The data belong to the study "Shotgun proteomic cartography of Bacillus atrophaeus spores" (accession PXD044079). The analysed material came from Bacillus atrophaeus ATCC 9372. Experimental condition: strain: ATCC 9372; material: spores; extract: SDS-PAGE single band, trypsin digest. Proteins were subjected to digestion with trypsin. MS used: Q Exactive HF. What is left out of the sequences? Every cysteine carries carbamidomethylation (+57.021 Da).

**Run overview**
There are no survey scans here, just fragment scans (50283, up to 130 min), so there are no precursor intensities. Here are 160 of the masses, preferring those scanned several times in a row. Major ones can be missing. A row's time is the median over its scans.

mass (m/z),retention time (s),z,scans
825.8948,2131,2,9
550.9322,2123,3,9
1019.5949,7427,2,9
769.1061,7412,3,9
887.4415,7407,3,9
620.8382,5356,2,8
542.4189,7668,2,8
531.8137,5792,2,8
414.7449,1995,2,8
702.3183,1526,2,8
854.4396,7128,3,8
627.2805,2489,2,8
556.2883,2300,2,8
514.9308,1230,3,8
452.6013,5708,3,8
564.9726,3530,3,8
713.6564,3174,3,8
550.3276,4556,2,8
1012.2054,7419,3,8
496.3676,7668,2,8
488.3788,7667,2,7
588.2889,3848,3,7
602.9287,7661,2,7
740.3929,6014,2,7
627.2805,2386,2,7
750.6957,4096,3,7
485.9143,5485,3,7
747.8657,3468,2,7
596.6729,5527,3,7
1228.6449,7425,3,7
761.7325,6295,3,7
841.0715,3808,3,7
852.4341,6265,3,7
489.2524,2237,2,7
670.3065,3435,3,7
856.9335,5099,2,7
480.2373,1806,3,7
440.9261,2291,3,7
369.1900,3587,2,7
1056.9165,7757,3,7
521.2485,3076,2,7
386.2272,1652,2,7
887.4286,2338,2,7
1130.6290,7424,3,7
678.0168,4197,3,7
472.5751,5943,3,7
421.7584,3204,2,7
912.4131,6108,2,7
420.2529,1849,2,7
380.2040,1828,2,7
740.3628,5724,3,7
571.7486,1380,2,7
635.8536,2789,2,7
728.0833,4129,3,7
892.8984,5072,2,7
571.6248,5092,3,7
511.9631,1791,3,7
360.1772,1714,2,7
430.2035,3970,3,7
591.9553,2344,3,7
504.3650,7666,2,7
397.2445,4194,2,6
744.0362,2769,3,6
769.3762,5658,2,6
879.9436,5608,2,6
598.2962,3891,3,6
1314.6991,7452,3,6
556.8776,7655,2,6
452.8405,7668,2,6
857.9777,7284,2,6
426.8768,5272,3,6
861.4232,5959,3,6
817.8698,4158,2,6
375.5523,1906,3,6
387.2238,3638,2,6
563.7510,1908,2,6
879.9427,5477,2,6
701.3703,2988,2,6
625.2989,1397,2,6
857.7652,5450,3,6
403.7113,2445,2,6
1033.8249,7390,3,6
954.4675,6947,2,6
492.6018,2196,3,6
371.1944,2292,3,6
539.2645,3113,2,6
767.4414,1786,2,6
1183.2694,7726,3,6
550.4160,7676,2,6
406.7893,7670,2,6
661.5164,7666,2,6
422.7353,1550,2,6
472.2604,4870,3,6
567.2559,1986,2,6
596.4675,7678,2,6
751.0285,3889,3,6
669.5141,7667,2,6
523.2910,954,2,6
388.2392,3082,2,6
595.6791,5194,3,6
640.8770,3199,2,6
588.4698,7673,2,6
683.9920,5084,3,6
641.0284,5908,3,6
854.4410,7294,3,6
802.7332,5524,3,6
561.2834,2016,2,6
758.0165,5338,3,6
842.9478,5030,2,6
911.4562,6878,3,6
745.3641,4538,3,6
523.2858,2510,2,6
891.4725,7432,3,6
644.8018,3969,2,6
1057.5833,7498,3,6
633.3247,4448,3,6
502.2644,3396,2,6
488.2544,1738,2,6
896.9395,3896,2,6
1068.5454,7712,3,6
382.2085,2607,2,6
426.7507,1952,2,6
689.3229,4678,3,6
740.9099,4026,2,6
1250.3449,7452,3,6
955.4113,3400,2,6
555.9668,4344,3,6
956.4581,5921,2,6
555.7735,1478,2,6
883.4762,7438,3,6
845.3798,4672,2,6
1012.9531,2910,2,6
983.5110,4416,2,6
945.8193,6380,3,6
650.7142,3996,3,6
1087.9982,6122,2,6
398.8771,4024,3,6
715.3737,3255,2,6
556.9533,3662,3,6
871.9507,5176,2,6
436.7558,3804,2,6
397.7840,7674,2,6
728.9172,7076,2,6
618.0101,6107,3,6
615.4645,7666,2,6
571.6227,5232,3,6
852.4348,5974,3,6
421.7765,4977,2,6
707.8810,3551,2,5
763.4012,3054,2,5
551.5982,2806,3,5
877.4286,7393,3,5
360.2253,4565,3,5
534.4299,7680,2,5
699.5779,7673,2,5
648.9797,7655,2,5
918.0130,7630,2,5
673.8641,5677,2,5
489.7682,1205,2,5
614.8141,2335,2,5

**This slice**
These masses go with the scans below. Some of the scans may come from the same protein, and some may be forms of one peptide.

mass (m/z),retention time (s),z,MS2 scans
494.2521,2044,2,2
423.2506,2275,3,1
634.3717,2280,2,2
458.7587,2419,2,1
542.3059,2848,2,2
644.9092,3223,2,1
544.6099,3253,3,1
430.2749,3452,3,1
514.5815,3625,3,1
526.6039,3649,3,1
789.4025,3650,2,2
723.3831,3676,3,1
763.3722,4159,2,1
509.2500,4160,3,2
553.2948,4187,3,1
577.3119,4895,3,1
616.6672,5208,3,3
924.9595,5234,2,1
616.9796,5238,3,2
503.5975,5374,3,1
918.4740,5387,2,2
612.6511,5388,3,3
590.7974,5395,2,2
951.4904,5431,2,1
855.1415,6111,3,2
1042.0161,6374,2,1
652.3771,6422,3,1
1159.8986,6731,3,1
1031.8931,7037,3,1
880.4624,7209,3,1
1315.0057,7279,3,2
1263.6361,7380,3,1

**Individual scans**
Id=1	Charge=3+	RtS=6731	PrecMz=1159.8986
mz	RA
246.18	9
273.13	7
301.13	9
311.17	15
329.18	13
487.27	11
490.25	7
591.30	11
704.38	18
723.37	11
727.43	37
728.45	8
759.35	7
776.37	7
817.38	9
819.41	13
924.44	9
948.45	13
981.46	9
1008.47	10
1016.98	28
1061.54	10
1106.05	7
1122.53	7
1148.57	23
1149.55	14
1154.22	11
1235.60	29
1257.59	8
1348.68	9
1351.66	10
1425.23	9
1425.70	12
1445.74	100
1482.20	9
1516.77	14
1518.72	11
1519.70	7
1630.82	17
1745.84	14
Peptide call: ITNWNFTQFDKHTVDNAPLSSLEDLTDEVK
P(correct): 99%
From: FeS assembly protein SufD (BATR1942_14265, A0ABM5M137)
Assigned peaks:
m/z 246.18: y_2
m/z 273.13: NW-CO internal
m/z 301.13: NW internal
m/z 311.17: b_3-H2O
m/z 329.18: b_3
m/z 490.25: y_4
m/z 591.30: y_5
m/z 704.38: y_6
m/z 723.37: y_13++
m/z 759.35: b_6-NH3
m/z 776.37: b_6
m/z 817.38: b_13++
m/z 819.41: y_7
m/z 924.44: b_15++
m/z 948.45: y_8
m/z 981.46: b_16++
m/z 1008.47: b_17-NH3++
m/z 1016.98: b_17++
m/z 1061.54: y_9
m/z 1106.05: y_20++
m/z 1148.57: y_10
m/z 1154.22: p-NH3+++
m/z 1235.60: y_11
m/z 1348.68: y_12
m/z 1351.66: y_24++
m/z 1445.74: y_13
m/z 1516.77: y_14
m/z 1630.82: y_15
m/z 1745.84: y_16

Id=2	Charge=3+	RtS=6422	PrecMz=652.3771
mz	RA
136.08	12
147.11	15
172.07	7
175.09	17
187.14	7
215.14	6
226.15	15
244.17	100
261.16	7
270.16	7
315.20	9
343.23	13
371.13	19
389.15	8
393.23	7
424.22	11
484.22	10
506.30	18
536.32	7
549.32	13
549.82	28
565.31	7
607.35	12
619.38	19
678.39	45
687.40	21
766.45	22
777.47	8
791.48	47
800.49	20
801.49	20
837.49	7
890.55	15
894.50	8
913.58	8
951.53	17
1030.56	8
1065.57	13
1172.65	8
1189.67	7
Peptide call: LTALHAALVNGGAFLYVPK
P(correct): 99%
From: FeS assembly protein SufD (BATR1942_14265, A0ABM5M137)
Assigned peaks:
m/z 136.08: Imm-Y
m/z 147.11: y_1
m/z 172.07: NG internal
m/z 187.14: a_2
m/z 215.14: b_2
m/z 226.15: y_2-H2O
m/z 244.17: y_2
m/z 261.16: FL internal
m/z 343.23: y_3
m/z 393.23: ALHA internal
m/z 424.22: FLY internal
m/z 506.30: y_4
m/z 536.32: b_5
m/z 607.35: b_6
m/z 619.38: y_5
m/z 678.39: b_7
m/z 766.45: y_6
m/z 791.48: b_8
m/z 837.49: y_7
m/z 890.55: b_9
m/z 894.50: y_8
m/z 951.53: y_9
m/z 1065.57: y_10
m/z 1172.65: b_13-NH3
m/z 1189.67: b_13

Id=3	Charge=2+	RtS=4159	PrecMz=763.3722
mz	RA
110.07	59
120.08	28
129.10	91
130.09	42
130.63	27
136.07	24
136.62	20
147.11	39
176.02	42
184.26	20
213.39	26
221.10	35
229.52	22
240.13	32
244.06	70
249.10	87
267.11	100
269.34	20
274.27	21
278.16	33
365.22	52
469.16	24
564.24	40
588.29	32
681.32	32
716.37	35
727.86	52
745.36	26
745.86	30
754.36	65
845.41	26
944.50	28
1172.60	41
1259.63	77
Peptide call: EHSDLVEKYFMK
P(correct): 99%
From: FeS assembly protein SufD (BATR1942_14265, A0ABM5M137)
Assigned peaks:
m/z 110.07: Imm-H
m/z 120.08: Imm-F
m/z 129.10: y_1-H2O
m/z 130.09: y_1-NH3
m/z 136.07: Imm-Y
m/z 147.11: y_1
m/z 249.10: b_2-H2O
m/z 267.11: b_2
m/z 278.16: y_2
m/z 469.16: b_4
m/z 564.24: b_5-H2O
m/z 588.29: y_4
m/z 681.32: b_6
m/z 716.37: y_5
m/z 754.36: p-H2O++
m/z 845.41: y_6
m/z 944.50: y_7
m/z 1172.60: y_9
m/z 1259.63: y_10

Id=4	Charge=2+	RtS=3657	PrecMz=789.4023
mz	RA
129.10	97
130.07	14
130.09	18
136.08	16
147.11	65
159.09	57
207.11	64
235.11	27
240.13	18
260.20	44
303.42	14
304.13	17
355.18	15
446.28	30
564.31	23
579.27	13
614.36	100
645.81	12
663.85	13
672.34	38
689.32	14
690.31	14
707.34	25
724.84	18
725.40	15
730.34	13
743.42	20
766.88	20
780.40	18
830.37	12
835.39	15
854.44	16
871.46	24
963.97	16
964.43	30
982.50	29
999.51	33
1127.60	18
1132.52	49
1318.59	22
Peptide call: SFSEKQQEPAWLK
P(correct): 99%
From: FeS assembly protein SufD (BATR1942_14265, A0ABM5M137)
Assigned peaks:
m/z 129.10: y_1-H2O
m/z 130.09: y_1-NH3
m/z 147.11: y_1
m/z 159.09: Imm-W
m/z 207.11: a_2
m/z 235.11: b_2
m/z 260.20: y_2
m/z 304.13: b_3-H2O
m/z 355.18: PAW internal
m/z 446.28: y_3
m/z 564.31: y_9++
m/z 579.27: b_5
m/z 614.36: y_5
m/z 663.85: y_11-NH3++
m/z 672.34: y_11++
m/z 689.32: b_6-H2O
m/z 690.31: b_6-NH3
m/z 707.34: b_6
m/z 725.40: y_6-H2O
m/z 743.42: y_6
m/z 780.40: p-H2O++
m/z 835.39: b_7
m/z 854.44: y_7-NH3
m/z 871.46: y_7
m/z 964.43: b_8
m/z 982.50: y_8-NH3
m/z 999.51: y_8
m/z 1127.60: y_9
m/z 1132.52: b_10
m/z 1318.59: b_11

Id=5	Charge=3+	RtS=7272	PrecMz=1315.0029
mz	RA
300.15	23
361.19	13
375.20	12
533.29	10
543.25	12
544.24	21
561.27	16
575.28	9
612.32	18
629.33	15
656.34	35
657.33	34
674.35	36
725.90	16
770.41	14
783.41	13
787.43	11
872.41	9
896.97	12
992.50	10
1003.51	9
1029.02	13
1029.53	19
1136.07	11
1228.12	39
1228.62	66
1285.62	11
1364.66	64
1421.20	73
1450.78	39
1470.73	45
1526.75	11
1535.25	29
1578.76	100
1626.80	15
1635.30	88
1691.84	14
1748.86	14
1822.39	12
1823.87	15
Peptide call: EAVFNIISEVITGDNANVTYGAVDNLSAGVTTYVNRR
P(correct): 90%
From: FeS assembly protein SufD (BATR1942_14265, A0ABM5M137)
Assigned peaks:
m/z 300.15: b_3
m/z 361.19: VFN internal
m/z 375.20: FNI internal
m/z 533.29: y_9++
m/z 543.25: b_5-H2O
m/z 544.24: b_5-NH3
m/z 561.27: b_5
m/z 612.32: y_11++
m/z 656.34: b_6-H2O
m/z 657.33: b_6-NH3
m/z 674.35: b_6
m/z 725.90: y_13++
m/z 770.41: b_7-NH3
m/z 783.41: y_14++
m/z 787.43: b_7
m/z 896.97: y_17++
m/z 1003.51: b_9
m/z 1029.02: y_19++
m/z 1029.53: y_19++ iso1
m/z 1228.12: y_23++
m/z 1228.62: y_23++ iso1
m/z 1285.62: y_24++
m/z 1364.66: y_26++
m/z 1421.20: y_27++
m/z 1450.78: y_13
m/z 1470.73: y_28++
m/z 1526.75: y_29-NH3++
m/z 1535.25: y_29++
m/z 1578.76: y_30++
m/z 1626.80: y_31-NH3++
m/z 1635.30: y_31++
m/z 1691.84: y_32++
m/z 1748.86: y_33++
m/z 1822.39: y_34++

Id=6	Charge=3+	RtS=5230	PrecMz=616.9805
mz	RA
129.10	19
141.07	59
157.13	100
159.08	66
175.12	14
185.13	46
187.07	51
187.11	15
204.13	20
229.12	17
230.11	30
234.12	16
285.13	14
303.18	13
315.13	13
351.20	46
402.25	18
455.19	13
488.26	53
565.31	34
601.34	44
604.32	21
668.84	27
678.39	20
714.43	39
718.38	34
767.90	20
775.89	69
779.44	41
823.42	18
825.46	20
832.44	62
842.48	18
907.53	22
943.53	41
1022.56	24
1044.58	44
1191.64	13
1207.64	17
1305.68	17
Peptide call: GEQTQNFTTQIIHFGK
P(correct): 99%
From: FeS assembly protein SufD (BATR1942_14265, A0ABM5M137)
Assigned peaks:
m/z 129.10: y_1-H2O
m/z 159.08: a_2
m/z 187.07: b_2
m/z 187.11: y_2-NH3
m/z 204.13: y_2
m/z 230.11: QT internal
m/z 285.13: HF internal
m/z 315.13: b_3
m/z 351.20: y_3
m/z 488.26: y_4
m/z 601.34: y_5
m/z 714.43: y_6
m/z 767.90: y_13++
m/z 823.42: y_14-NH3++
m/z 825.46: y_7-NH3
m/z 842.48: y_7
m/z 943.53: y_8
m/z 1044.58: y_9
m/z 1191.64: y_10
m/z 1305.68: y_11
Likely co-fragmented peptide: ALIDVENADKTLYVQR/3 at m/z 616.67, with y_1 175.12, b_2 185.13, y_2 303.18, y_3 402.25, y_4 565.31, y_5 678.39, y_6 779.44, y_7 907.53, y_8 1022.56, y_10 1207.64

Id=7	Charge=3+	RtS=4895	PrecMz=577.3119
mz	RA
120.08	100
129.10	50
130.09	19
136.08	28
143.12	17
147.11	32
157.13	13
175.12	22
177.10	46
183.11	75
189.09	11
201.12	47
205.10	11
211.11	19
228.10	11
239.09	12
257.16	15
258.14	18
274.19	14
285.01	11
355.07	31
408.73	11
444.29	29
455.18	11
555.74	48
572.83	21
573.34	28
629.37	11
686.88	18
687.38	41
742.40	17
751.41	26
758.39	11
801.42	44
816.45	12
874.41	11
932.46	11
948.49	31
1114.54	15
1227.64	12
Peptide call: EVEDLCDRVIIIQK
P(correct): 90%
From: ABC transporter ATP-binding protein (BATR1942_20975, A0ABN3ZHP2)
Assigned peaks:
m/z 129.10: y_1-H2O
m/z 130.09: y_1-NH3
m/z 147.11: y_1
m/z 201.12: a_2
m/z 211.11: b_2-H2O
m/z 257.16: y_2-H2O
m/z 258.14: y_2-NH3
m/z 455.18: b_4-H2O
m/z 572.83: y_9++
m/z 629.37: y_10++
m/z 686.88: y_11++
m/z 742.40: y_12-H2O++
m/z 751.41: y_12++
Likely co-fragmented peptide: GFFNNEGIVR/2 at m/z 576.79, with y_1 175.12, b_2 205.10, y_2 274.19, y_4 444.29, y_5 573.34, y_6 687.38, y_7 801.42, y_8 948.49

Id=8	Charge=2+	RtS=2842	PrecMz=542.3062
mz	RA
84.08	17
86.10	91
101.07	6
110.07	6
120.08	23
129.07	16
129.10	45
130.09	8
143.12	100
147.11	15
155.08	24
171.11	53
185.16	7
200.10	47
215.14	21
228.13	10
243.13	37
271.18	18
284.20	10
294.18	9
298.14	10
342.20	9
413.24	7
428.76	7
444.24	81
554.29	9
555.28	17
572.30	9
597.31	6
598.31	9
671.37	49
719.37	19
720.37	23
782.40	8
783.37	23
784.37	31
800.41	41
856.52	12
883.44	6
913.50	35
Peptide call: AVIEVQPAEK
P(correct): 99%
From: ABC transporter ATP-binding protein (BATR1942_20975, A0ABN3ZHP2)
Assigned peaks:
m/z 84.08: Imm-K-NH3
m/z 86.10: Imm-L/I
m/z 101.07: Imm-Q
m/z 129.10: y_1-H2O
m/z 130.09: y_1-NH3
m/z 143.12: a_2
m/z 147.11: y_1
m/z 171.11: b_2
m/z 215.14: IE-CO internal
m/z 228.13: VQ internal
m/z 243.13: IE internal
m/z 284.20: b_3
m/z 298.14: PAE internal
m/z 342.20: VIE internal
m/z 413.24: b_4
m/z 444.24: y_4
m/z 554.29: y_5-H2O
m/z 555.28: y_5-NH3
m/z 572.30: y_5
m/z 671.37: y_6
m/z 782.40: y_7-H2O
m/z 800.41: y_7
m/z 913.50: y_8

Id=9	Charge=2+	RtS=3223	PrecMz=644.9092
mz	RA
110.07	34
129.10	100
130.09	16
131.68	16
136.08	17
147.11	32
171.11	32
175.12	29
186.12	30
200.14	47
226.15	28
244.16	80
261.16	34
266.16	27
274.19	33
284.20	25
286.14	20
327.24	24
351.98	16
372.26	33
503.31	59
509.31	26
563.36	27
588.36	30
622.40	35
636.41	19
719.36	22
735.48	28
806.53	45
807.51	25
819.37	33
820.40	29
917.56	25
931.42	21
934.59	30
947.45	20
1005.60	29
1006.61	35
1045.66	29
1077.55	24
Peptide call: LGIAQAILHKPK
P(correct): 98%
From: ABC transporter ATP-binding protein (BATR1942_20975, A0ABN3ZHP2)
Assigned peaks:
m/z 110.07: Imm-H
m/z 129.10: y_1-H2O
m/z 130.09: y_1-NH3
m/z 147.11: y_1
m/z 171.11: b_2
m/z 226.15: y_2-H2O
m/z 244.16: y_2
m/z 266.16: HK internal
m/z 284.20: b_3
m/z 372.26: y_3
m/z 503.31: y_9++
m/z 509.31: y_4
m/z 588.36: y_11++
m/z 622.40: y_5
m/z 735.48: y_6
m/z 806.53: y_7
m/z 917.56: b_9
m/z 934.59: y_8
m/z 1005.60: y_9
m/z 1006.61: y_9 iso1
m/z 1045.66: b_10

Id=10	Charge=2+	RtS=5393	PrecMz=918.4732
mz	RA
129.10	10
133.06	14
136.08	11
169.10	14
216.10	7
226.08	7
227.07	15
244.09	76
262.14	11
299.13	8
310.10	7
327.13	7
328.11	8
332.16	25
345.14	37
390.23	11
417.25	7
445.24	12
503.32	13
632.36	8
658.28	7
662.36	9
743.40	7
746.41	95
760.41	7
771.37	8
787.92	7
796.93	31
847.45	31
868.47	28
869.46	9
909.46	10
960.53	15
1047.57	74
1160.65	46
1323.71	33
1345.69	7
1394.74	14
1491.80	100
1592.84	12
Peptide call: DQTPAYLSLSQELKDK
P(correct): 99%
From: FeS assembly protein SufD (BATR1942_14265, A0ABM5M137)
Assigned peaks:
m/z 129.10: y_1-H2O
m/z 136.08: Imm-Y
m/z 169.10: PA internal
m/z 216.10: a_2
m/z 226.08: b_2-H2O
m/z 227.07: b_2-NH3
m/z 244.09: b_2
m/z 262.14: y_2
m/z 327.13: b_3-H2O
m/z 328.11: b_3-NH3
m/z 332.16: PAY internal
m/z 345.14: b_3
m/z 390.23: y_3
m/z 445.24: PAYL internal
m/z 503.32: y_4
m/z 632.36: y_5
m/z 658.28: b_6-H2O
m/z 662.36: y_11++
m/z 743.40: y_6-NH3
m/z 746.41: y_13++
m/z 760.41: y_6
m/z 771.37: b_7-H2O
m/z 796.93: y_14++
m/z 847.45: y_7
m/z 909.46: p-H2O++
m/z 960.53: y_8
m/z 1047.57: y_9
m/z 1160.65: y_10
m/z 1323.71: y_11
m/z 1394.74: y_12
m/z 1491.80: y_13
m/z 1592.84: y_14

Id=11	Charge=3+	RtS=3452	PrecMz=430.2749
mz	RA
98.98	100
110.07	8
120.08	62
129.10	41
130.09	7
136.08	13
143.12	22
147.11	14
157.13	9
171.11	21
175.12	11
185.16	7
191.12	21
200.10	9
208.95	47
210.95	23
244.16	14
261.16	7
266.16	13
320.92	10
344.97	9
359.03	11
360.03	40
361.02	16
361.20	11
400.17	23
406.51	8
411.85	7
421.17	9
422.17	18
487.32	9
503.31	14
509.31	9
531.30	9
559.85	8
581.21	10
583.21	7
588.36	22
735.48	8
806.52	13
The same neutral mass as scan 9, at another charge, but 4 min later. Recurring here: scan 9's b_2, y_1, y_2, y_4, y_6, y_7, y_9++ and y_11++.
Peptide call: LGIAQAILHKPK
P(correct): 98%
From: ABC transporter ATP-binding protein (BATR1942_20975, A0ABN3ZHP2)
Assigned peaks:
m/z 110.07: Imm-H
m/z 129.10: y_1-H2O
m/z 130.09: y_1-NH3
m/z 143.12: a_2
m/z 147.11: y_1
m/z 171.11: b_2
m/z 244.16: y_2
m/z 503.31: y_9++
m/z 509.31: y_4
m/z 559.85: y_10++
m/z 588.36: y_11++
m/z 735.48: y_6
m/z 806.52: y_7

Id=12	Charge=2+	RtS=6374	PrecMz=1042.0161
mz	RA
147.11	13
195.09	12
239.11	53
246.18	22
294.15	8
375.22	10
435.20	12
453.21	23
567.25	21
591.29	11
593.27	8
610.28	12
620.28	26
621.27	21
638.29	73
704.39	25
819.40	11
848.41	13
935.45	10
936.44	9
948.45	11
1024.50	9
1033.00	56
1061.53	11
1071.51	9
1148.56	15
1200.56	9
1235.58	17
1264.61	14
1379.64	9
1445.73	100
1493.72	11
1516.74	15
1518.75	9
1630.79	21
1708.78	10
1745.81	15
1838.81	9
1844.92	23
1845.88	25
Relative to scan 1, this peptide measures about 1394.66 Da lighter. Recurring here: that scan's y_8, y_9, y_10, y_11, y_13, y_14, y_15 and y_16.
Peptide call: HTVDNAPLSSLEDLTDEVK
P(correct): 99%
From: FeS assembly protein SufD (BATR1942_14265, A0ABM5M137)
Assigned peaks:
m/z 147.11: y_1
m/z 239.11: b_2
m/z 246.18: y_2
m/z 375.22: y_3
m/z 435.20: b_4-H2O
m/z 453.21: b_4
m/z 567.25: b_5
m/z 591.29: y_5
m/z 620.28: b_6-H2O
m/z 621.27: b_6-NH3
m/z 638.29: b_6
m/z 704.39: y_6
m/z 819.40: y_7
m/z 848.41: b_8
m/z 935.45: b_9
m/z 948.45: y_8
m/z 1033.00: p-H2O++
m/z 1061.53: y_9
m/z 1148.56: y_10
m/z 1235.58: y_11
m/z 1264.61: b_12
m/z 1379.64: b_13
m/z 1445.73: y_13
m/z 1516.74: y_14
m/z 1630.79: y_15
m/z 1708.78: b_16
m/z 1745.81: y_16
m/z 1844.92: y_17

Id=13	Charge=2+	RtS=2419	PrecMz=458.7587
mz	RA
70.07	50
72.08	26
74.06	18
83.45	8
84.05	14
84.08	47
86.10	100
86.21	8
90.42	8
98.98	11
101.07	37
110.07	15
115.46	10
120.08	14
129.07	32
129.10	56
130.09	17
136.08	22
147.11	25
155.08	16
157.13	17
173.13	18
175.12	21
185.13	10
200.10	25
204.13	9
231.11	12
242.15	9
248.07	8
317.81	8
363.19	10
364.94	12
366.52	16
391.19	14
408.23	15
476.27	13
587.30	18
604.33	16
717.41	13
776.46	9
Peptide call: GAALQISEK
P(correct): 99%
From: IclR family transcriptional regulator (BATR1942_20765, A0ABM5M4G8)
Assigned peaks:
m/z 84.05: Imm-E-H2O
m/z 84.08: Imm-K-NH3
m/z 86.10: Imm-L/I
m/z 101.07: a_2
m/z 129.07: b_2
m/z 129.10: y_1-H2O
m/z 130.09: y_1-NH3
m/z 147.11: y_1
m/z 200.10: b_3
m/z 363.19: y_3
m/z 476.27: y_4
m/z 587.30: y_5-NH3
m/z 604.33: y_5
m/z 717.41: y_6

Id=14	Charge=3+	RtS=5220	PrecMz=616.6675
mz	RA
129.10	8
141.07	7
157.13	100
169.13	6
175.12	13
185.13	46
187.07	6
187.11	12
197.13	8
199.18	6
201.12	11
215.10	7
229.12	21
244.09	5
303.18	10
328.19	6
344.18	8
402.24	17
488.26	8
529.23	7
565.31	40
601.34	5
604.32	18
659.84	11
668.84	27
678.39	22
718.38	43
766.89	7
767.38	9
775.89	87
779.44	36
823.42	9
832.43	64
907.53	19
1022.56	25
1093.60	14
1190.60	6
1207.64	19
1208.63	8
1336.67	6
Peptide call: ALIDVENADKTLYVQR
P(correct): 99%
From: FeS assembly protein SufD (BATR1942_14265, A0ABM5M137)
Assigned peaks:
m/z 157.13: a_2
m/z 175.12: y_1
m/z 185.13: b_2
m/z 187.07: AD internal
m/z 187.11: DV-CO internal
m/z 201.12: ID-CO internal
m/z 215.10: DV internal
m/z 229.12: ID internal
m/z 244.09: EN internal
m/z 303.18: y_2
m/z 328.19: IDV internal
m/z 402.24: y_3
m/z 565.31: y_4
m/z 604.32: y_10++
m/z 659.84: y_11-H2O++
m/z 668.84: y_11++
m/z 678.39: y_5
m/z 718.38: y_12++
m/z 766.89: y_13-H2O++
m/z 767.38: y_13-NH3++
m/z 775.89: y_13++
m/z 779.44: y_6
m/z 823.42: y_14-H2O++
m/z 832.43: y_14++
m/z 907.53: y_7
m/z 1022.56: y_8
m/z 1093.60: y_9
m/z 1207.64: y_10

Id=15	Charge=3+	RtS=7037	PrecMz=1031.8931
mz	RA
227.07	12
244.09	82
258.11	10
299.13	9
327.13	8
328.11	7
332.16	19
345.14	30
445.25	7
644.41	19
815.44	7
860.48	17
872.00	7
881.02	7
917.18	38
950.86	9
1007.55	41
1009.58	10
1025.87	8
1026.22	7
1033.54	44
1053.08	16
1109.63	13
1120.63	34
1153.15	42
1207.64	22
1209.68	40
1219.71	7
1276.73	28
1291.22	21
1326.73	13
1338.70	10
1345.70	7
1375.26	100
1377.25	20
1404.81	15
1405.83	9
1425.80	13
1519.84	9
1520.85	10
Compared with scan 10, the neutral mass is about 1257.73 Da heavier. The peaks in common include scan 10's b_2 and b_3. Moved by the same mass, divided by the ion's charge: scan 10's y_2 to 1519.84 (y_14 here), y_11++ to 1291.22 (y_23++ here), y_13++ to 1375.26 (y_25++ here), y_14++ to 1425.80 (y_26++ here).
Peptide call: DQTPAYLSLSQELKDKGVIFTDILTAAR
P(correct): 90%
From: FeS assembly protein SufD (BATR1942_14265, A0ABM5M137)
Assigned peaks:
m/z 227.07: b_2-NH3
m/z 244.09: b_2
m/z 258.11: QE internal
m/z 327.13: b_3-H2O
m/z 328.11: b_3-NH3
m/z 332.16: PAY internal
m/z 345.14: b_3
m/z 445.25: PAYL internal
m/z 644.41: y_6
m/z 860.48: y_8
m/z 872.00: y_16-H2O++
m/z 881.02: y_16++
m/z 917.18: y_25+++
m/z 950.86: y_26+++
m/z 1007.55: y_9
m/z 1009.58: y_18++
m/z 1025.87: p-H2O+++
m/z 1026.22: p-NH3+++
m/z 1053.08: y_19++
m/z 1109.63: y_20++
m/z 1120.63: y_10
m/z 1153.15: y_21++
m/z 1209.68: y_22++
m/z 1219.71: y_11
m/z 1276.73: y_12
m/z 1291.22: y_23++
m/z 1326.73: y_24++
m/z 1338.70: b_24++
m/z 1375.26: y_25++
m/z 1404.81: y_13
m/z 1425.80: y_26++
m/z 1519.84: y_14
m/z 1520.85: y_14 iso1

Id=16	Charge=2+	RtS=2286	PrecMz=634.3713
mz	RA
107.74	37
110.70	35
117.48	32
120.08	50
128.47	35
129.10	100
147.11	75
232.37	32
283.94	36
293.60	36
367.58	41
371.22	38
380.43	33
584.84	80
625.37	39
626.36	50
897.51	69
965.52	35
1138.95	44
Peptide call: VGLTSAIHDKVK
P(correct): 90%
From: ABC transporter ATP-binding protein (BATR1942_20975, A0ABN3ZHP2)
Assigned peaks:
m/z 129.10: a_2
m/z 147.11: y_1
m/z 371.22: b_4
m/z 584.84: y_11++
m/z 625.37: p-H2O++
m/z 626.36: y_5
m/z 897.51: y_8

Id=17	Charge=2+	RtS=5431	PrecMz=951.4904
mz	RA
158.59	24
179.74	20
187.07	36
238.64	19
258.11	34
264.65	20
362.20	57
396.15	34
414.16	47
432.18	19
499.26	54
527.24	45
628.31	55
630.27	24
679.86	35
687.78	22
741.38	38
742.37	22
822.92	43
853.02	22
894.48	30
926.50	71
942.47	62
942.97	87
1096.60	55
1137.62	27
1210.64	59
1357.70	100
Peptide call: DAASSIFNGIGKIEHGASK
P(correct): 99%
From: FeS assembly protein SufD (BATR1942_14265, A0ABM5M137)
Assigned peaks:
m/z 187.07: b_2
m/z 258.11: b_3
m/z 362.20: y_4
m/z 414.16: b_5-H2O
m/z 432.18: b_5
m/z 499.26: y_5
m/z 527.24: b_6-H2O
m/z 628.31: y_6
m/z 741.38: y_7
m/z 822.92: y_16++
m/z 926.50: y_9
m/z 942.47: p-H2O++
m/z 942.97: p-NH3++
m/z 1096.60: y_11
m/z 1210.64: y_12
m/z 1357.70: y_13

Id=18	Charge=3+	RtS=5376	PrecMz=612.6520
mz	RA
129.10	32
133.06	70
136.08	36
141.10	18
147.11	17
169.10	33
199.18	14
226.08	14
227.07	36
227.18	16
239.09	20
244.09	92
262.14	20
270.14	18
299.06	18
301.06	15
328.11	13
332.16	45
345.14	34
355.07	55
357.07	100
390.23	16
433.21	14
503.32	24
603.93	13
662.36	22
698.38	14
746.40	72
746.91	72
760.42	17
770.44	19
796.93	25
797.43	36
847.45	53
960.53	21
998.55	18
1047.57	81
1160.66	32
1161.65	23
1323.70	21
Same neutral mass as scan 10, in a different charge state and at about the same time. Recurring here: that scan's y_6, y_7, y_8, y_9, y_11, y_11++, y_13++ and y_14++.
Peptide call: DQTPAYLSLSQELKDK
P(correct): 99%
From: FeS assembly protein SufD (BATR1942_14265, A0ABM5M137)
Assigned peaks:
m/z 129.10: y_1-H2O
m/z 136.08: Imm-Y
m/z 141.10: PA-CO internal
m/z 147.11: y_1
m/z 169.10: PA internal
m/z 226.08: b_2-H2O
m/z 227.07: b_2-NH3
m/z 244.09: b_2
m/z 262.14: y_2
m/z 270.14: TPA internal
m/z 328.11: b_3-NH3
m/z 332.16: PAY internal
m/z 345.14: b_3
m/z 390.23: y_3
m/z 433.21: TPAY internal
m/z 503.32: y_4
m/z 662.36: y_11++
m/z 746.40: y_13++
m/z 746.91: y_13++ iso1
m/z 760.42: y_6
m/z 796.93: y_14++
m/z 797.43: y_14++ iso1
m/z 847.45: y_7
m/z 960.53: y_8
m/z 1047.57: y_9
m/z 1323.70: y_11

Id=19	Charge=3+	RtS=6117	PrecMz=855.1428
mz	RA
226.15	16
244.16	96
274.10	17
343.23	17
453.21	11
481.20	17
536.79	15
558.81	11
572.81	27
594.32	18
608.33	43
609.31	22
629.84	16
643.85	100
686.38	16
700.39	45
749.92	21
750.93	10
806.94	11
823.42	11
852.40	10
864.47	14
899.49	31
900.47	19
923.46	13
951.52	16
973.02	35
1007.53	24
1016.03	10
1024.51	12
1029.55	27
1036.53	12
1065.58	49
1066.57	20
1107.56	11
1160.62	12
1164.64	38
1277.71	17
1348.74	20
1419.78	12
Compared with scan 2, this peptide measures about 608.30 Da heavier. The peaks in common include scan 2's y_2, y_3, y_9 and y_10.
Peptide call: VDEHKLTALHAALVNGGAFLYVPK
P(correct): 99%
From: FeS assembly protein SufD (BATR1942_14265, A0ABM5M137)
Assigned peaks:
m/z 226.15: y_2-H2O
m/z 244.16: y_2
m/z 343.23: y_3
m/z 453.21: a_4
m/z 481.20: b_4
m/z 572.81: b_10++
m/z 608.33: b_11++
m/z 609.31: b_5
m/z 643.85: b_12++
m/z 700.39: b_13++
m/z 749.92: b_14++
m/z 806.94: b_15++
m/z 823.42: b_7
m/z 899.49: b_18++
m/z 951.52: y_9
m/z 973.02: b_19++
m/z 1007.53: b_9
m/z 1029.55: b_20++
m/z 1065.58: y_10
m/z 1160.62: b_22++
m/z 1164.64: y_11
m/z 1277.71: y_12
m/z 1348.74: y_13
m/z 1419.78: y_14

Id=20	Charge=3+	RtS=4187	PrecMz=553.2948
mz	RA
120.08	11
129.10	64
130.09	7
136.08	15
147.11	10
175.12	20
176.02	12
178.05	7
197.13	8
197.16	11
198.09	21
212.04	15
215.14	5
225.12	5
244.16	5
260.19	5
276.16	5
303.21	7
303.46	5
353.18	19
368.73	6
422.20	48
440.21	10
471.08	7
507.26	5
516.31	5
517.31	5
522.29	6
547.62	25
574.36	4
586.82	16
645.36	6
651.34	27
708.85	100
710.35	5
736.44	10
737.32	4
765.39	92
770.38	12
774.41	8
Peptide call: KIDEERLEEVIER
P(correct): 99%
From: ABC transporter ATP-binding protein (BATR1942_20975, A0ABN3ZHP2)
Assigned peaks:
m/z 175.12: y_1
m/z 507.26: b_8++
m/z 516.31: y_4
m/z 522.29: y_8++
m/z 547.62: p-NH3+++
m/z 586.82: y_9++
m/z 645.36: y_5
m/z 651.34: y_10++
m/z 708.85: y_11++
m/z 765.39: y_12++
m/z 774.41: y_6

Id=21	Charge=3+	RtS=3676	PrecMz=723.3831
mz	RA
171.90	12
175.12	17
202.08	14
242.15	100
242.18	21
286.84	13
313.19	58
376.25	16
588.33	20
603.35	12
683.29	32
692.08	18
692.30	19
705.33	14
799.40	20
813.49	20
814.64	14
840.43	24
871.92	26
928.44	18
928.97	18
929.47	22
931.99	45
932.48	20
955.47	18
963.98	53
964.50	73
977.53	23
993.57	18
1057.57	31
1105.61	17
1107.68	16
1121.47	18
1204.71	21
Peptide call: LQALEQAEDLPM[Oxidation]PKPDKTK
P(correct): 90%
From: FeS assembly protein SufD (BATR1942_14265, A0ABM5M137)
Assigned peaks:
m/z 242.15: b_2
m/z 313.19: b_3
m/z 376.25: y_3
m/z 588.33: y_5
m/z 813.49: y_7
m/z 871.92: y_15++
m/z 931.99: y_17-CH4SO++
m/z 955.47: y_17-NH3++
m/z 963.98: y_17++
m/z 993.57: y_9-CH4SO
m/z 1057.57: y_9

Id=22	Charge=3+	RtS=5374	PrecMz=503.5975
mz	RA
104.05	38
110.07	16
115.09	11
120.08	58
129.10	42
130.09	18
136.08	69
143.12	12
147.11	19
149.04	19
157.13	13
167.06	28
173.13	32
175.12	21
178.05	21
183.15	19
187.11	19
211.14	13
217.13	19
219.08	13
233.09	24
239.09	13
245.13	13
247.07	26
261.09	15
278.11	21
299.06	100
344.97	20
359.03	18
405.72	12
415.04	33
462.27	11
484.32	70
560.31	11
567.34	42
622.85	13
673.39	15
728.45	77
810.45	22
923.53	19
Peptide call: MDEPILHIEGLNK
P(correct): 99%
From: ABC transporter ATP-binding protein (BATR1942_20975, A0ABN3ZHP2)
Assigned peaks:
m/z 104.05: Imm-M
m/z 110.07: Imm-H
m/z 129.10: y_1-H2O
m/z 130.09: y_1-NH3
m/z 147.11: y_1
m/z 219.08: a_2
m/z 247.07: b_2
m/z 405.72: y_7++
m/z 462.27: y_8++
m/z 560.31: y_5
m/z 567.34: y_10++
m/z 622.85: y_11-H2O++
m/z 673.39: y_6
m/z 810.45: y_7
m/z 923.53: y_8

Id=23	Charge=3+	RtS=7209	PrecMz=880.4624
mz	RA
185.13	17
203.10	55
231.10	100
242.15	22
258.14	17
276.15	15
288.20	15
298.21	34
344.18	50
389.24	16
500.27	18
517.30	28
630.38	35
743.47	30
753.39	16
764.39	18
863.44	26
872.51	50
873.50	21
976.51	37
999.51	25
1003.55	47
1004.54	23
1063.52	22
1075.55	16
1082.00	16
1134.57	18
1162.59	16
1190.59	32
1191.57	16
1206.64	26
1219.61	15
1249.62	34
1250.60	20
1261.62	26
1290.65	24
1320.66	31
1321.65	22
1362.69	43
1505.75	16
Peptide call: TEIVSLPHDITIADMMEIIQIEK
P(correct): 99%
From: Transporter or sensor (BATR1942_02405, A0ABM5LUU9)
Assigned peaks:
m/z 185.13: IA internal
m/z 203.10: a_2
m/z 231.10: b_2
m/z 242.15: IQ internal
m/z 258.14: y_2-H2O
m/z 276.15: y_2
m/z 344.18: b_3
m/z 389.24: y_3
m/z 500.27: y_4-NH3
m/z 517.30: y_4
m/z 630.38: y_5
m/z 743.47: y_6
m/z 753.39: b_14++
m/z 872.51: y_7
m/z 1003.55: y_8
m/z 1134.57: y_9
m/z 1206.64: b_11
m/z 1249.62: y_10
m/z 1320.66: y_11

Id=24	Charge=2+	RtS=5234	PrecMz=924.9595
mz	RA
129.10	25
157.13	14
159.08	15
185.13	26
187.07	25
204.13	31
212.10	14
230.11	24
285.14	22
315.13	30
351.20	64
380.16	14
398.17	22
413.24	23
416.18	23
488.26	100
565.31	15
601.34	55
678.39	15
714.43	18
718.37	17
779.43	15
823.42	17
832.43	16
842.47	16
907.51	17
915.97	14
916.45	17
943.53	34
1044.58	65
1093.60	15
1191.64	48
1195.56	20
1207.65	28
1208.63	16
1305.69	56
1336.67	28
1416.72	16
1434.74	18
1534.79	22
The same neutral mass as scan 6, in a different charge state and at about the same time. Shared peaks include that scan's y_3, y_4, y_5, y_6, y_8, y_9, y_10 and y_11.
Peptide call: GEQTQNFTTQIIHFGK
P(correct): 90%
From: FeS assembly protein SufD (BATR1942_14265, A0ABM5M137)
Assigned peaks:
m/z 129.10: y_1-H2O
m/z 159.08: a_2
m/z 187.07: b_2
m/z 204.13: y_2
m/z 212.10: QT-H2O internal
m/z 230.11: QT internal
m/z 285.14: HF internal
m/z 315.13: b_3
m/z 351.20: y_3
m/z 398.17: b_4-H2O
m/z 416.18: b_4
m/z 488.26: y_4
m/z 601.34: y_5
m/z 714.43: y_6
m/z 823.42: y_14-NH3++
m/z 916.45: p-NH3++
m/z 943.53: y_8
m/z 1044.58: y_9
m/z 1191.64: y_10
m/z 1305.69: y_11
m/z 1416.72: y_12-NH3
m/z 1534.79: y_13

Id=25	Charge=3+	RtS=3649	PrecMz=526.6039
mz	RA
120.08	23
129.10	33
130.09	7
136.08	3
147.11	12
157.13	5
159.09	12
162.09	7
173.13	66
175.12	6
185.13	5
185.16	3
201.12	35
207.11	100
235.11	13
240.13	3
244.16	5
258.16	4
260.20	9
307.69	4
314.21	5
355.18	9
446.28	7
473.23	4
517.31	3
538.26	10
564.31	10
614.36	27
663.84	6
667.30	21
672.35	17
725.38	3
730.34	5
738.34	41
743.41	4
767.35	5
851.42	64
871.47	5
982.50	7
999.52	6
Same neutral mass as scan 4, at another charge and at about the same time. Recurring here: scan 4's y_2, y_3, y_5, y_6, y_7, y_8, y_9++ and y_11++.
Peptide call: SFSEKQQEPAWLK
P(correct): 99%
From: FeS assembly protein SufD (BATR1942_14265, A0ABM5M137)
Assigned peaks:
m/z 120.08: Imm-F
m/z 129.10: y_1-H2O
m/z 130.09: y_1-NH3
m/z 147.11: y_1
m/z 159.09: Imm-W
m/z 207.11: a_2
m/z 235.11: b_2
m/z 260.20: y_2
m/z 307.69: y_5++
m/z 355.18: PAW internal
m/z 446.28: y_3
m/z 473.23: SEKQ internal
m/z 517.31: y_4
m/z 564.31: y_9++
m/z 614.36: y_5
m/z 663.84: y_11-NH3++
m/z 672.35: y_11++
m/z 743.41: y_6
m/z 871.47: y_7
m/z 982.50: y_8-NH3
m/z 999.52: y_8

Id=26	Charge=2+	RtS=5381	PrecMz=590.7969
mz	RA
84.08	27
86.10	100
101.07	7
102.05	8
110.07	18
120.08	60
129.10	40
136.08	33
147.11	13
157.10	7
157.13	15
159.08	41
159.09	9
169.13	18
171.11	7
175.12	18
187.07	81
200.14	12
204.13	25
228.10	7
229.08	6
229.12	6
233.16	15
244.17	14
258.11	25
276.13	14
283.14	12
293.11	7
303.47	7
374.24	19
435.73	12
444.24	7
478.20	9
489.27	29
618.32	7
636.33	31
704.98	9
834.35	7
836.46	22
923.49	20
Against scan 17, the neutral mass is about 721.39 Da lighter. The peaks in common include scan 17's b_2 and b_3. Shifted by that mass: that scan's y_13 to 636.33 (y_6 here).
Peptide call: DAASSIFN[Deamidated]GIGK
P(correct): 99%
From: FeS assembly protein SufD (BATR1942_14265, A0ABM5M137)
Assigned peaks:
m/z 84.08: Imm-K-NH3
m/z 86.10: Imm-L/I
m/z 120.08: Imm-F
m/z 129.10: y_1-H2O
m/z 147.11: y_1
m/z 159.08: a_2
m/z 171.11: GI internal
m/z 187.07: b_2
m/z 204.13: y_2
m/z 258.11: b_3
m/z 374.24: y_4
m/z 489.27: y_5
m/z 636.33: y_6
m/z 836.46: y_8
m/z 923.49: y_9

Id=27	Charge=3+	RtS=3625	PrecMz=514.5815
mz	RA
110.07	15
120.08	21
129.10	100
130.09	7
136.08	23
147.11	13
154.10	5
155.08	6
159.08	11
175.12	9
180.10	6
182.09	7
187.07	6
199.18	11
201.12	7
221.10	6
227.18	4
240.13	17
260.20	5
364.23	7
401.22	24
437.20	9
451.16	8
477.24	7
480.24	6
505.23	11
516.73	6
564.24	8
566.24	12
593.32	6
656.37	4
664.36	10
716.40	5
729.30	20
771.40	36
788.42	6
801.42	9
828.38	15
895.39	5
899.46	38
Peptide call: EHSDLVEKYFM[Oxidation]K
P(correct): 60%
From: FeS assembly protein SufD (BATR1942_14265, A0ABM5M137), if the peptide is right
Assigned peaks:
m/z 110.07: Imm-H
m/z 120.08: Imm-F
m/z 129.10: y_1-H2O
m/z 130.09: y_1-NH3
m/z 136.08: Imm-Y
m/z 147.11: y_1
m/z 451.16: b_4-H2O
m/z 564.24: b_5-H2O
Likely co-fragmented peptide: LLHAIFGEK/2 at m/z 514.30, with b_2 227.18, b_3 364.23, y_4 480.24, y_6 664.36, y_7 801.42

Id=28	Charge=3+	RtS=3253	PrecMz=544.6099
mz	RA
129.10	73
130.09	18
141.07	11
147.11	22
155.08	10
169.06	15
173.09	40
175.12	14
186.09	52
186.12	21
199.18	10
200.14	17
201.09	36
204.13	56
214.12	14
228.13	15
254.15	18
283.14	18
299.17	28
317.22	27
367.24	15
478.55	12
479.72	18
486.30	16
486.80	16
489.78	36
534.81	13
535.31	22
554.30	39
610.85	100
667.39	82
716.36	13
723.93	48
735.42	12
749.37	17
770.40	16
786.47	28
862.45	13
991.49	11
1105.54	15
Peptide call: AEVNLNEIDEKTEK
P(correct): 90%
From: ABC transporter ATP-binding protein (BATR1942_20975, A0ABN3ZHP2)
Assigned peaks:
m/z 129.10: y_1-H2O
m/z 130.09: y_1-NH3
m/z 147.11: y_1
m/z 173.09: a_2
m/z 201.09: b_2
m/z 716.36: y_12++
m/z 749.37: y_6
m/z 862.45: y_7
m/z 991.49: y_8
m/z 1105.54: y_9

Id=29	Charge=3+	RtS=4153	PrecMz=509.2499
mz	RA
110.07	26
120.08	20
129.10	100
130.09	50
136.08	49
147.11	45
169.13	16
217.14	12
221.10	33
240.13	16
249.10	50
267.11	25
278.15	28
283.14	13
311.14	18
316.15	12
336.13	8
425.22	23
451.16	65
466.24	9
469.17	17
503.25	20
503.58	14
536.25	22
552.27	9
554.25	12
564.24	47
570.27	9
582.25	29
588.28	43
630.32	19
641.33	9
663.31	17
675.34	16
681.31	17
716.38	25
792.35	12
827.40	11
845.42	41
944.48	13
The same neutral mass as scan 3, at another charge and at about the same time. The peaks in common include that scan's b_4, b_6, y_1, y_2, y_4, y_5, y_6 and y_7.
Peptide call: EHSDLVEKYFMK
P(correct): 99%
From: FeS assembly protein SufD (BATR1942_14265, A0ABM5M137)
Assigned peaks:
m/z 110.07: Imm-H
m/z 120.08: Imm-F
m/z 129.10: y_1-H2O
m/z 130.09: y_1-NH3
m/z 136.08: Imm-Y
m/z 147.11: y_1
m/z 249.10: b_2-H2O
m/z 267.11: b_2
m/z 278.15: y_2
m/z 283.14: YF-CO internal
m/z 311.14: YF internal
m/z 316.15: SDL internal
m/z 336.13: b_3-H2O
m/z 425.22: y_3
m/z 451.16: b_4-H2O
m/z 466.24: y_11+++
m/z 469.17: b_4
m/z 503.25: p-H2O+++
m/z 503.58: p-NH3+++
m/z 554.25: a_5
m/z 564.24: b_5-H2O
m/z 570.27: y_4-H2O
m/z 582.25: b_5
m/z 588.28: y_4
m/z 630.32: y_10++
m/z 663.31: b_6-H2O
m/z 681.31: b_6
m/z 716.38: y_5
m/z 792.35: b_7-H2O
m/z 827.40: y_6-H2O
m/z 845.42: y_6
m/z 944.48: y_7

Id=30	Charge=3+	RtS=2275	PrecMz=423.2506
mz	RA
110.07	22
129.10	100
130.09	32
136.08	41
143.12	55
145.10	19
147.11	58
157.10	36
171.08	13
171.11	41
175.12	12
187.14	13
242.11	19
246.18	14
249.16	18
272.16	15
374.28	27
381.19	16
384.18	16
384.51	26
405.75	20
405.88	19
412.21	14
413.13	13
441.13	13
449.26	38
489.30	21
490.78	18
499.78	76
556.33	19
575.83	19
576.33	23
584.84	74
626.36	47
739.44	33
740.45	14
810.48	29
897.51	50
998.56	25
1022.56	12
The same neutral mass as scan 16, at another charge and at about the same time. Recurring here: that scan's y_1, y_5, y_8 and y_11++.
Peptide call: VGLTSAIHDKVK
P(correct): 99%
From: ABC transporter ATP-binding protein (BATR1942_20975, A0ABN3ZHP2)
Assigned peaks:
m/z 110.07: Imm-H
m/z 129.10: a_2
m/z 130.09: y_1-NH3
m/z 143.12: GL-CO internal
m/z 147.11: y_1
m/z 157.10: b_2
m/z 171.11: GL internal
m/z 246.18: y_2
m/z 272.16: GLT internal
m/z 374.28: y_3
m/z 381.19: HDK internal
m/z 405.75: y_7++
m/z 449.26: y_8++
m/z 489.30: y_4
m/z 490.78: y_9-H2O++
m/z 499.78: y_9++
m/z 556.33: y_10++
m/z 575.83: y_11-H2O++
m/z 576.33: y_11-H2O++ iso1
m/z 584.84: y_11++
m/z 626.36: y_5
m/z 810.48: y_7
m/z 897.51: y_8
m/z 998.56: y_9
m/z 1022.56: b_10

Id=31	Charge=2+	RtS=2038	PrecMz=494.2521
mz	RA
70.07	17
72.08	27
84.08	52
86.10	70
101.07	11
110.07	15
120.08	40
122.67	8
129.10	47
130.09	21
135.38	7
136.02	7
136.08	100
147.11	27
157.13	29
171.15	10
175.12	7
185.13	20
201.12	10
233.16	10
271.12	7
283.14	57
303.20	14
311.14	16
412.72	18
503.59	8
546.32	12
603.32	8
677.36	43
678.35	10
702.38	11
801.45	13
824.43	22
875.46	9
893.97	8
Peptide call: YFMKDGVK
P(correct): 99%
From: FeS assembly protein SufD (BATR1942_14265, A0ABM5M137)
Assigned peaks:
m/z 72.08: Imm-V
m/z 84.08: Imm-K-NH3
m/z 120.08: Imm-F
m/z 129.10: y_1-H2O
m/z 130.09: y_1-NH3
m/z 136.08: Imm-Y
m/z 147.11: y_1
m/z 283.14: a_2
m/z 303.20: y_3
m/z 311.14: b_2
m/z 412.72: y_7++
m/z 546.32: y_5
m/z 677.36: y_6
m/z 824.43: y_7

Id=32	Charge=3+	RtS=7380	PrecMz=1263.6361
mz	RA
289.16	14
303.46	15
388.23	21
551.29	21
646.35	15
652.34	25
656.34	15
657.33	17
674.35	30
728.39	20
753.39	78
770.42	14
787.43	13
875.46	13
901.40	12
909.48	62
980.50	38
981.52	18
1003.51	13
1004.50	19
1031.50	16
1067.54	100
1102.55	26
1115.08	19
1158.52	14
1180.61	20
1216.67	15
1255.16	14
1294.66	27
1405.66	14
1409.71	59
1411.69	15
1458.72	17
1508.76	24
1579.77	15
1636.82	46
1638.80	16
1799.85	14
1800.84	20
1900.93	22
Peptide call: EAVFNIISEVITGDNANVTYGAVDNLSAGVTTYVNR picked at isotope +2
P(correct): 85%
From: FeS assembly protein SufD (BATR1942_14265, A0ABM5M137)
Assigned peaks:
m/z 289.16: y_2
m/z 388.23: y_3
m/z 551.29: y_4
m/z 646.35: a_6
m/z 652.34: y_5
m/z 656.34: b_6-H2O
m/z 657.33: b_6-NH3
m/z 674.35: b_6
m/z 753.39: y_6
m/z 770.42: b_7-NH3
m/z 787.43: b_7
m/z 909.48: y_8
m/z 980.50: y_9
m/z 1003.51: b_9
m/z 1067.54: y_10
m/z 1180.61: y_11
m/z 1294.66: y_12
m/z 1409.71: y_13
m/z 1508.76: y_14
m/z 1636.82: y_16
m/z 1900.93: y_18

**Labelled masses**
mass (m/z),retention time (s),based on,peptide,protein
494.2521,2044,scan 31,YFMKDGVK,FeS assembly protein SufD (A0ABM5M137)
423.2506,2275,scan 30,VGLTSAIHDKVK,ABC transporter ATP-binding protein (A0ABN3ZHP2)
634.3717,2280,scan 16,VGLTSAIHDKVK,ABC transporter ATP-binding protein (A0ABN3ZHP2)
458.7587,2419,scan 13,GAALQISEK,IclR family transcriptional regulator (A0ABM5M4G8)
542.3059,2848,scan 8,AVIEVQPAEK,ABC transporter ATP-binding protein (A0ABN3ZHP2)
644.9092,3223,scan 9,LGIAQAILHKPK,ABC transporter ATP-binding protein (A0ABN3ZHP2)
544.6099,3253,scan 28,AEVNLNEIDEKTEK,ABC transporter ATP-binding protein (A0ABN3ZHP2)
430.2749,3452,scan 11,LGIAQAILHKPK,ABC transporter ATP-binding protein (A0ABN3ZHP2)
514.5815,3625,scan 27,EHSDLVEKYFM[Oxidation]K (uncertain),"FeS assembly protein SufD (A0ABM5M137), if the peptide is right"
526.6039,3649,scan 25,SFSEKQQEPAWLK,FeS assembly protein SufD (A0ABM5M137)
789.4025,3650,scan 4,SFSEKQQEPAWLK,FeS assembly protein SufD (A0ABM5M137)
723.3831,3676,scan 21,LQALEQAEDLPM[Oxidation]PKPDKTK,FeS assembly protein SufD (A0ABM5M137)
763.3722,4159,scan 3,EHSDLVEKYFMK,FeS assembly protein SufD (A0ABM5M137)
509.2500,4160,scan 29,EHSDLVEKYFMK,FeS assembly protein SufD (A0ABM5M137)
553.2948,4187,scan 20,KIDEERLEEVIER,ABC transporter ATP-binding protein (A0ABN3ZHP2)
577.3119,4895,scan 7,EVEDLCDRVIIIQK,ABC transporter ATP-binding protein (A0ABN3ZHP2)
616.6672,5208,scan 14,ALIDVENADKTLYVQR,FeS assembly protein SufD (A0ABM5M137)
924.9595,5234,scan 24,GEQTQNFTTQIIHFGK,FeS assembly protein SufD (A0ABM5M137)
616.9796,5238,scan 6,GEQTQNFTTQIIHFGK,FeS assembly protein SufD (A0ABM5M137)
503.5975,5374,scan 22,MDEPILHIEGLNK,ABC transporter ATP-binding protein (A0ABN3ZHP2)
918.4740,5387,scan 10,DQTPAYLSLSQELKDK,FeS assembly protein SufD (A0ABM5M137)
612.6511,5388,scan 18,DQTPAYLSLSQELKDK,FeS assembly protein SufD (A0ABM5M137)
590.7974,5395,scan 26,DAASSIFN[Deamidated]GIGK,FeS assembly protein SufD (A0ABM5M137)
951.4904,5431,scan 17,DAASSIFNGIGKIEHGASK,FeS assembly protein SufD (A0ABM5M137)
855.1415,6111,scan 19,VDEHKLTALHAALVNGGAFLYVPK,FeS assembly protein SufD (A0ABM5M137)
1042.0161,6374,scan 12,HTVDNAPLSSLEDLTDEVK,FeS assembly protein SufD (A0ABM5M137)
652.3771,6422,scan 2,LTALHAALVNGGAFLYVPK,FeS assembly protein SufD (A0ABM5M137)
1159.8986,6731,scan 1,ITNWNFTQFDKHTVDNAPLSSLEDLTDEVK,FeS assembly protein SufD (A0ABM5M137)
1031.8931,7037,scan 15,DQTPAYLSLSQELKDKGVIFTDILTAAR,FeS assembly protein SufD (A0ABM5M137)
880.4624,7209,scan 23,TEIVSLPHDITIADMMEIIQIEK,Transporter or sensor (A0ABM5LUU9)
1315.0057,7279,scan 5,EAVFNIISEVITGDNANVTYGAVDNLSAGVTTYVNRR,FeS assembly protein SufD (A0ABM5M137)
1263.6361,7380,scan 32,EAVFNIISEVITGDNANVTYGAVDNLSAGVTTYVNR picked at isotope +2,FeS assembly protein SufD (A0ABM5M137)

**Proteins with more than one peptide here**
- Scans 1, 2, 3, 4, 5, 6, 10, 12, 14, 15, 17, 18, 19, 21, 24, 25, 26, 29, 31 and 32: 16 peptides of FeS assembly protein SufD (BATR1942_14265, A0ABM5M137). These scans cover residues 16-28, 32-164, 213-249, 296-311 and 325-343 of its 437 residues. Scan 27 may belong here too.
- Scans 7, 8, 9, 11, 16, 20, 22, 28 and 30: 7 peptides of ABC transporter ATP-binding protein (BATR1942_20975, A0ABN3ZHP2). These scans cover residues 1-13, 108-132, 142-153, 196-209 and 214-237 of its 308 residues.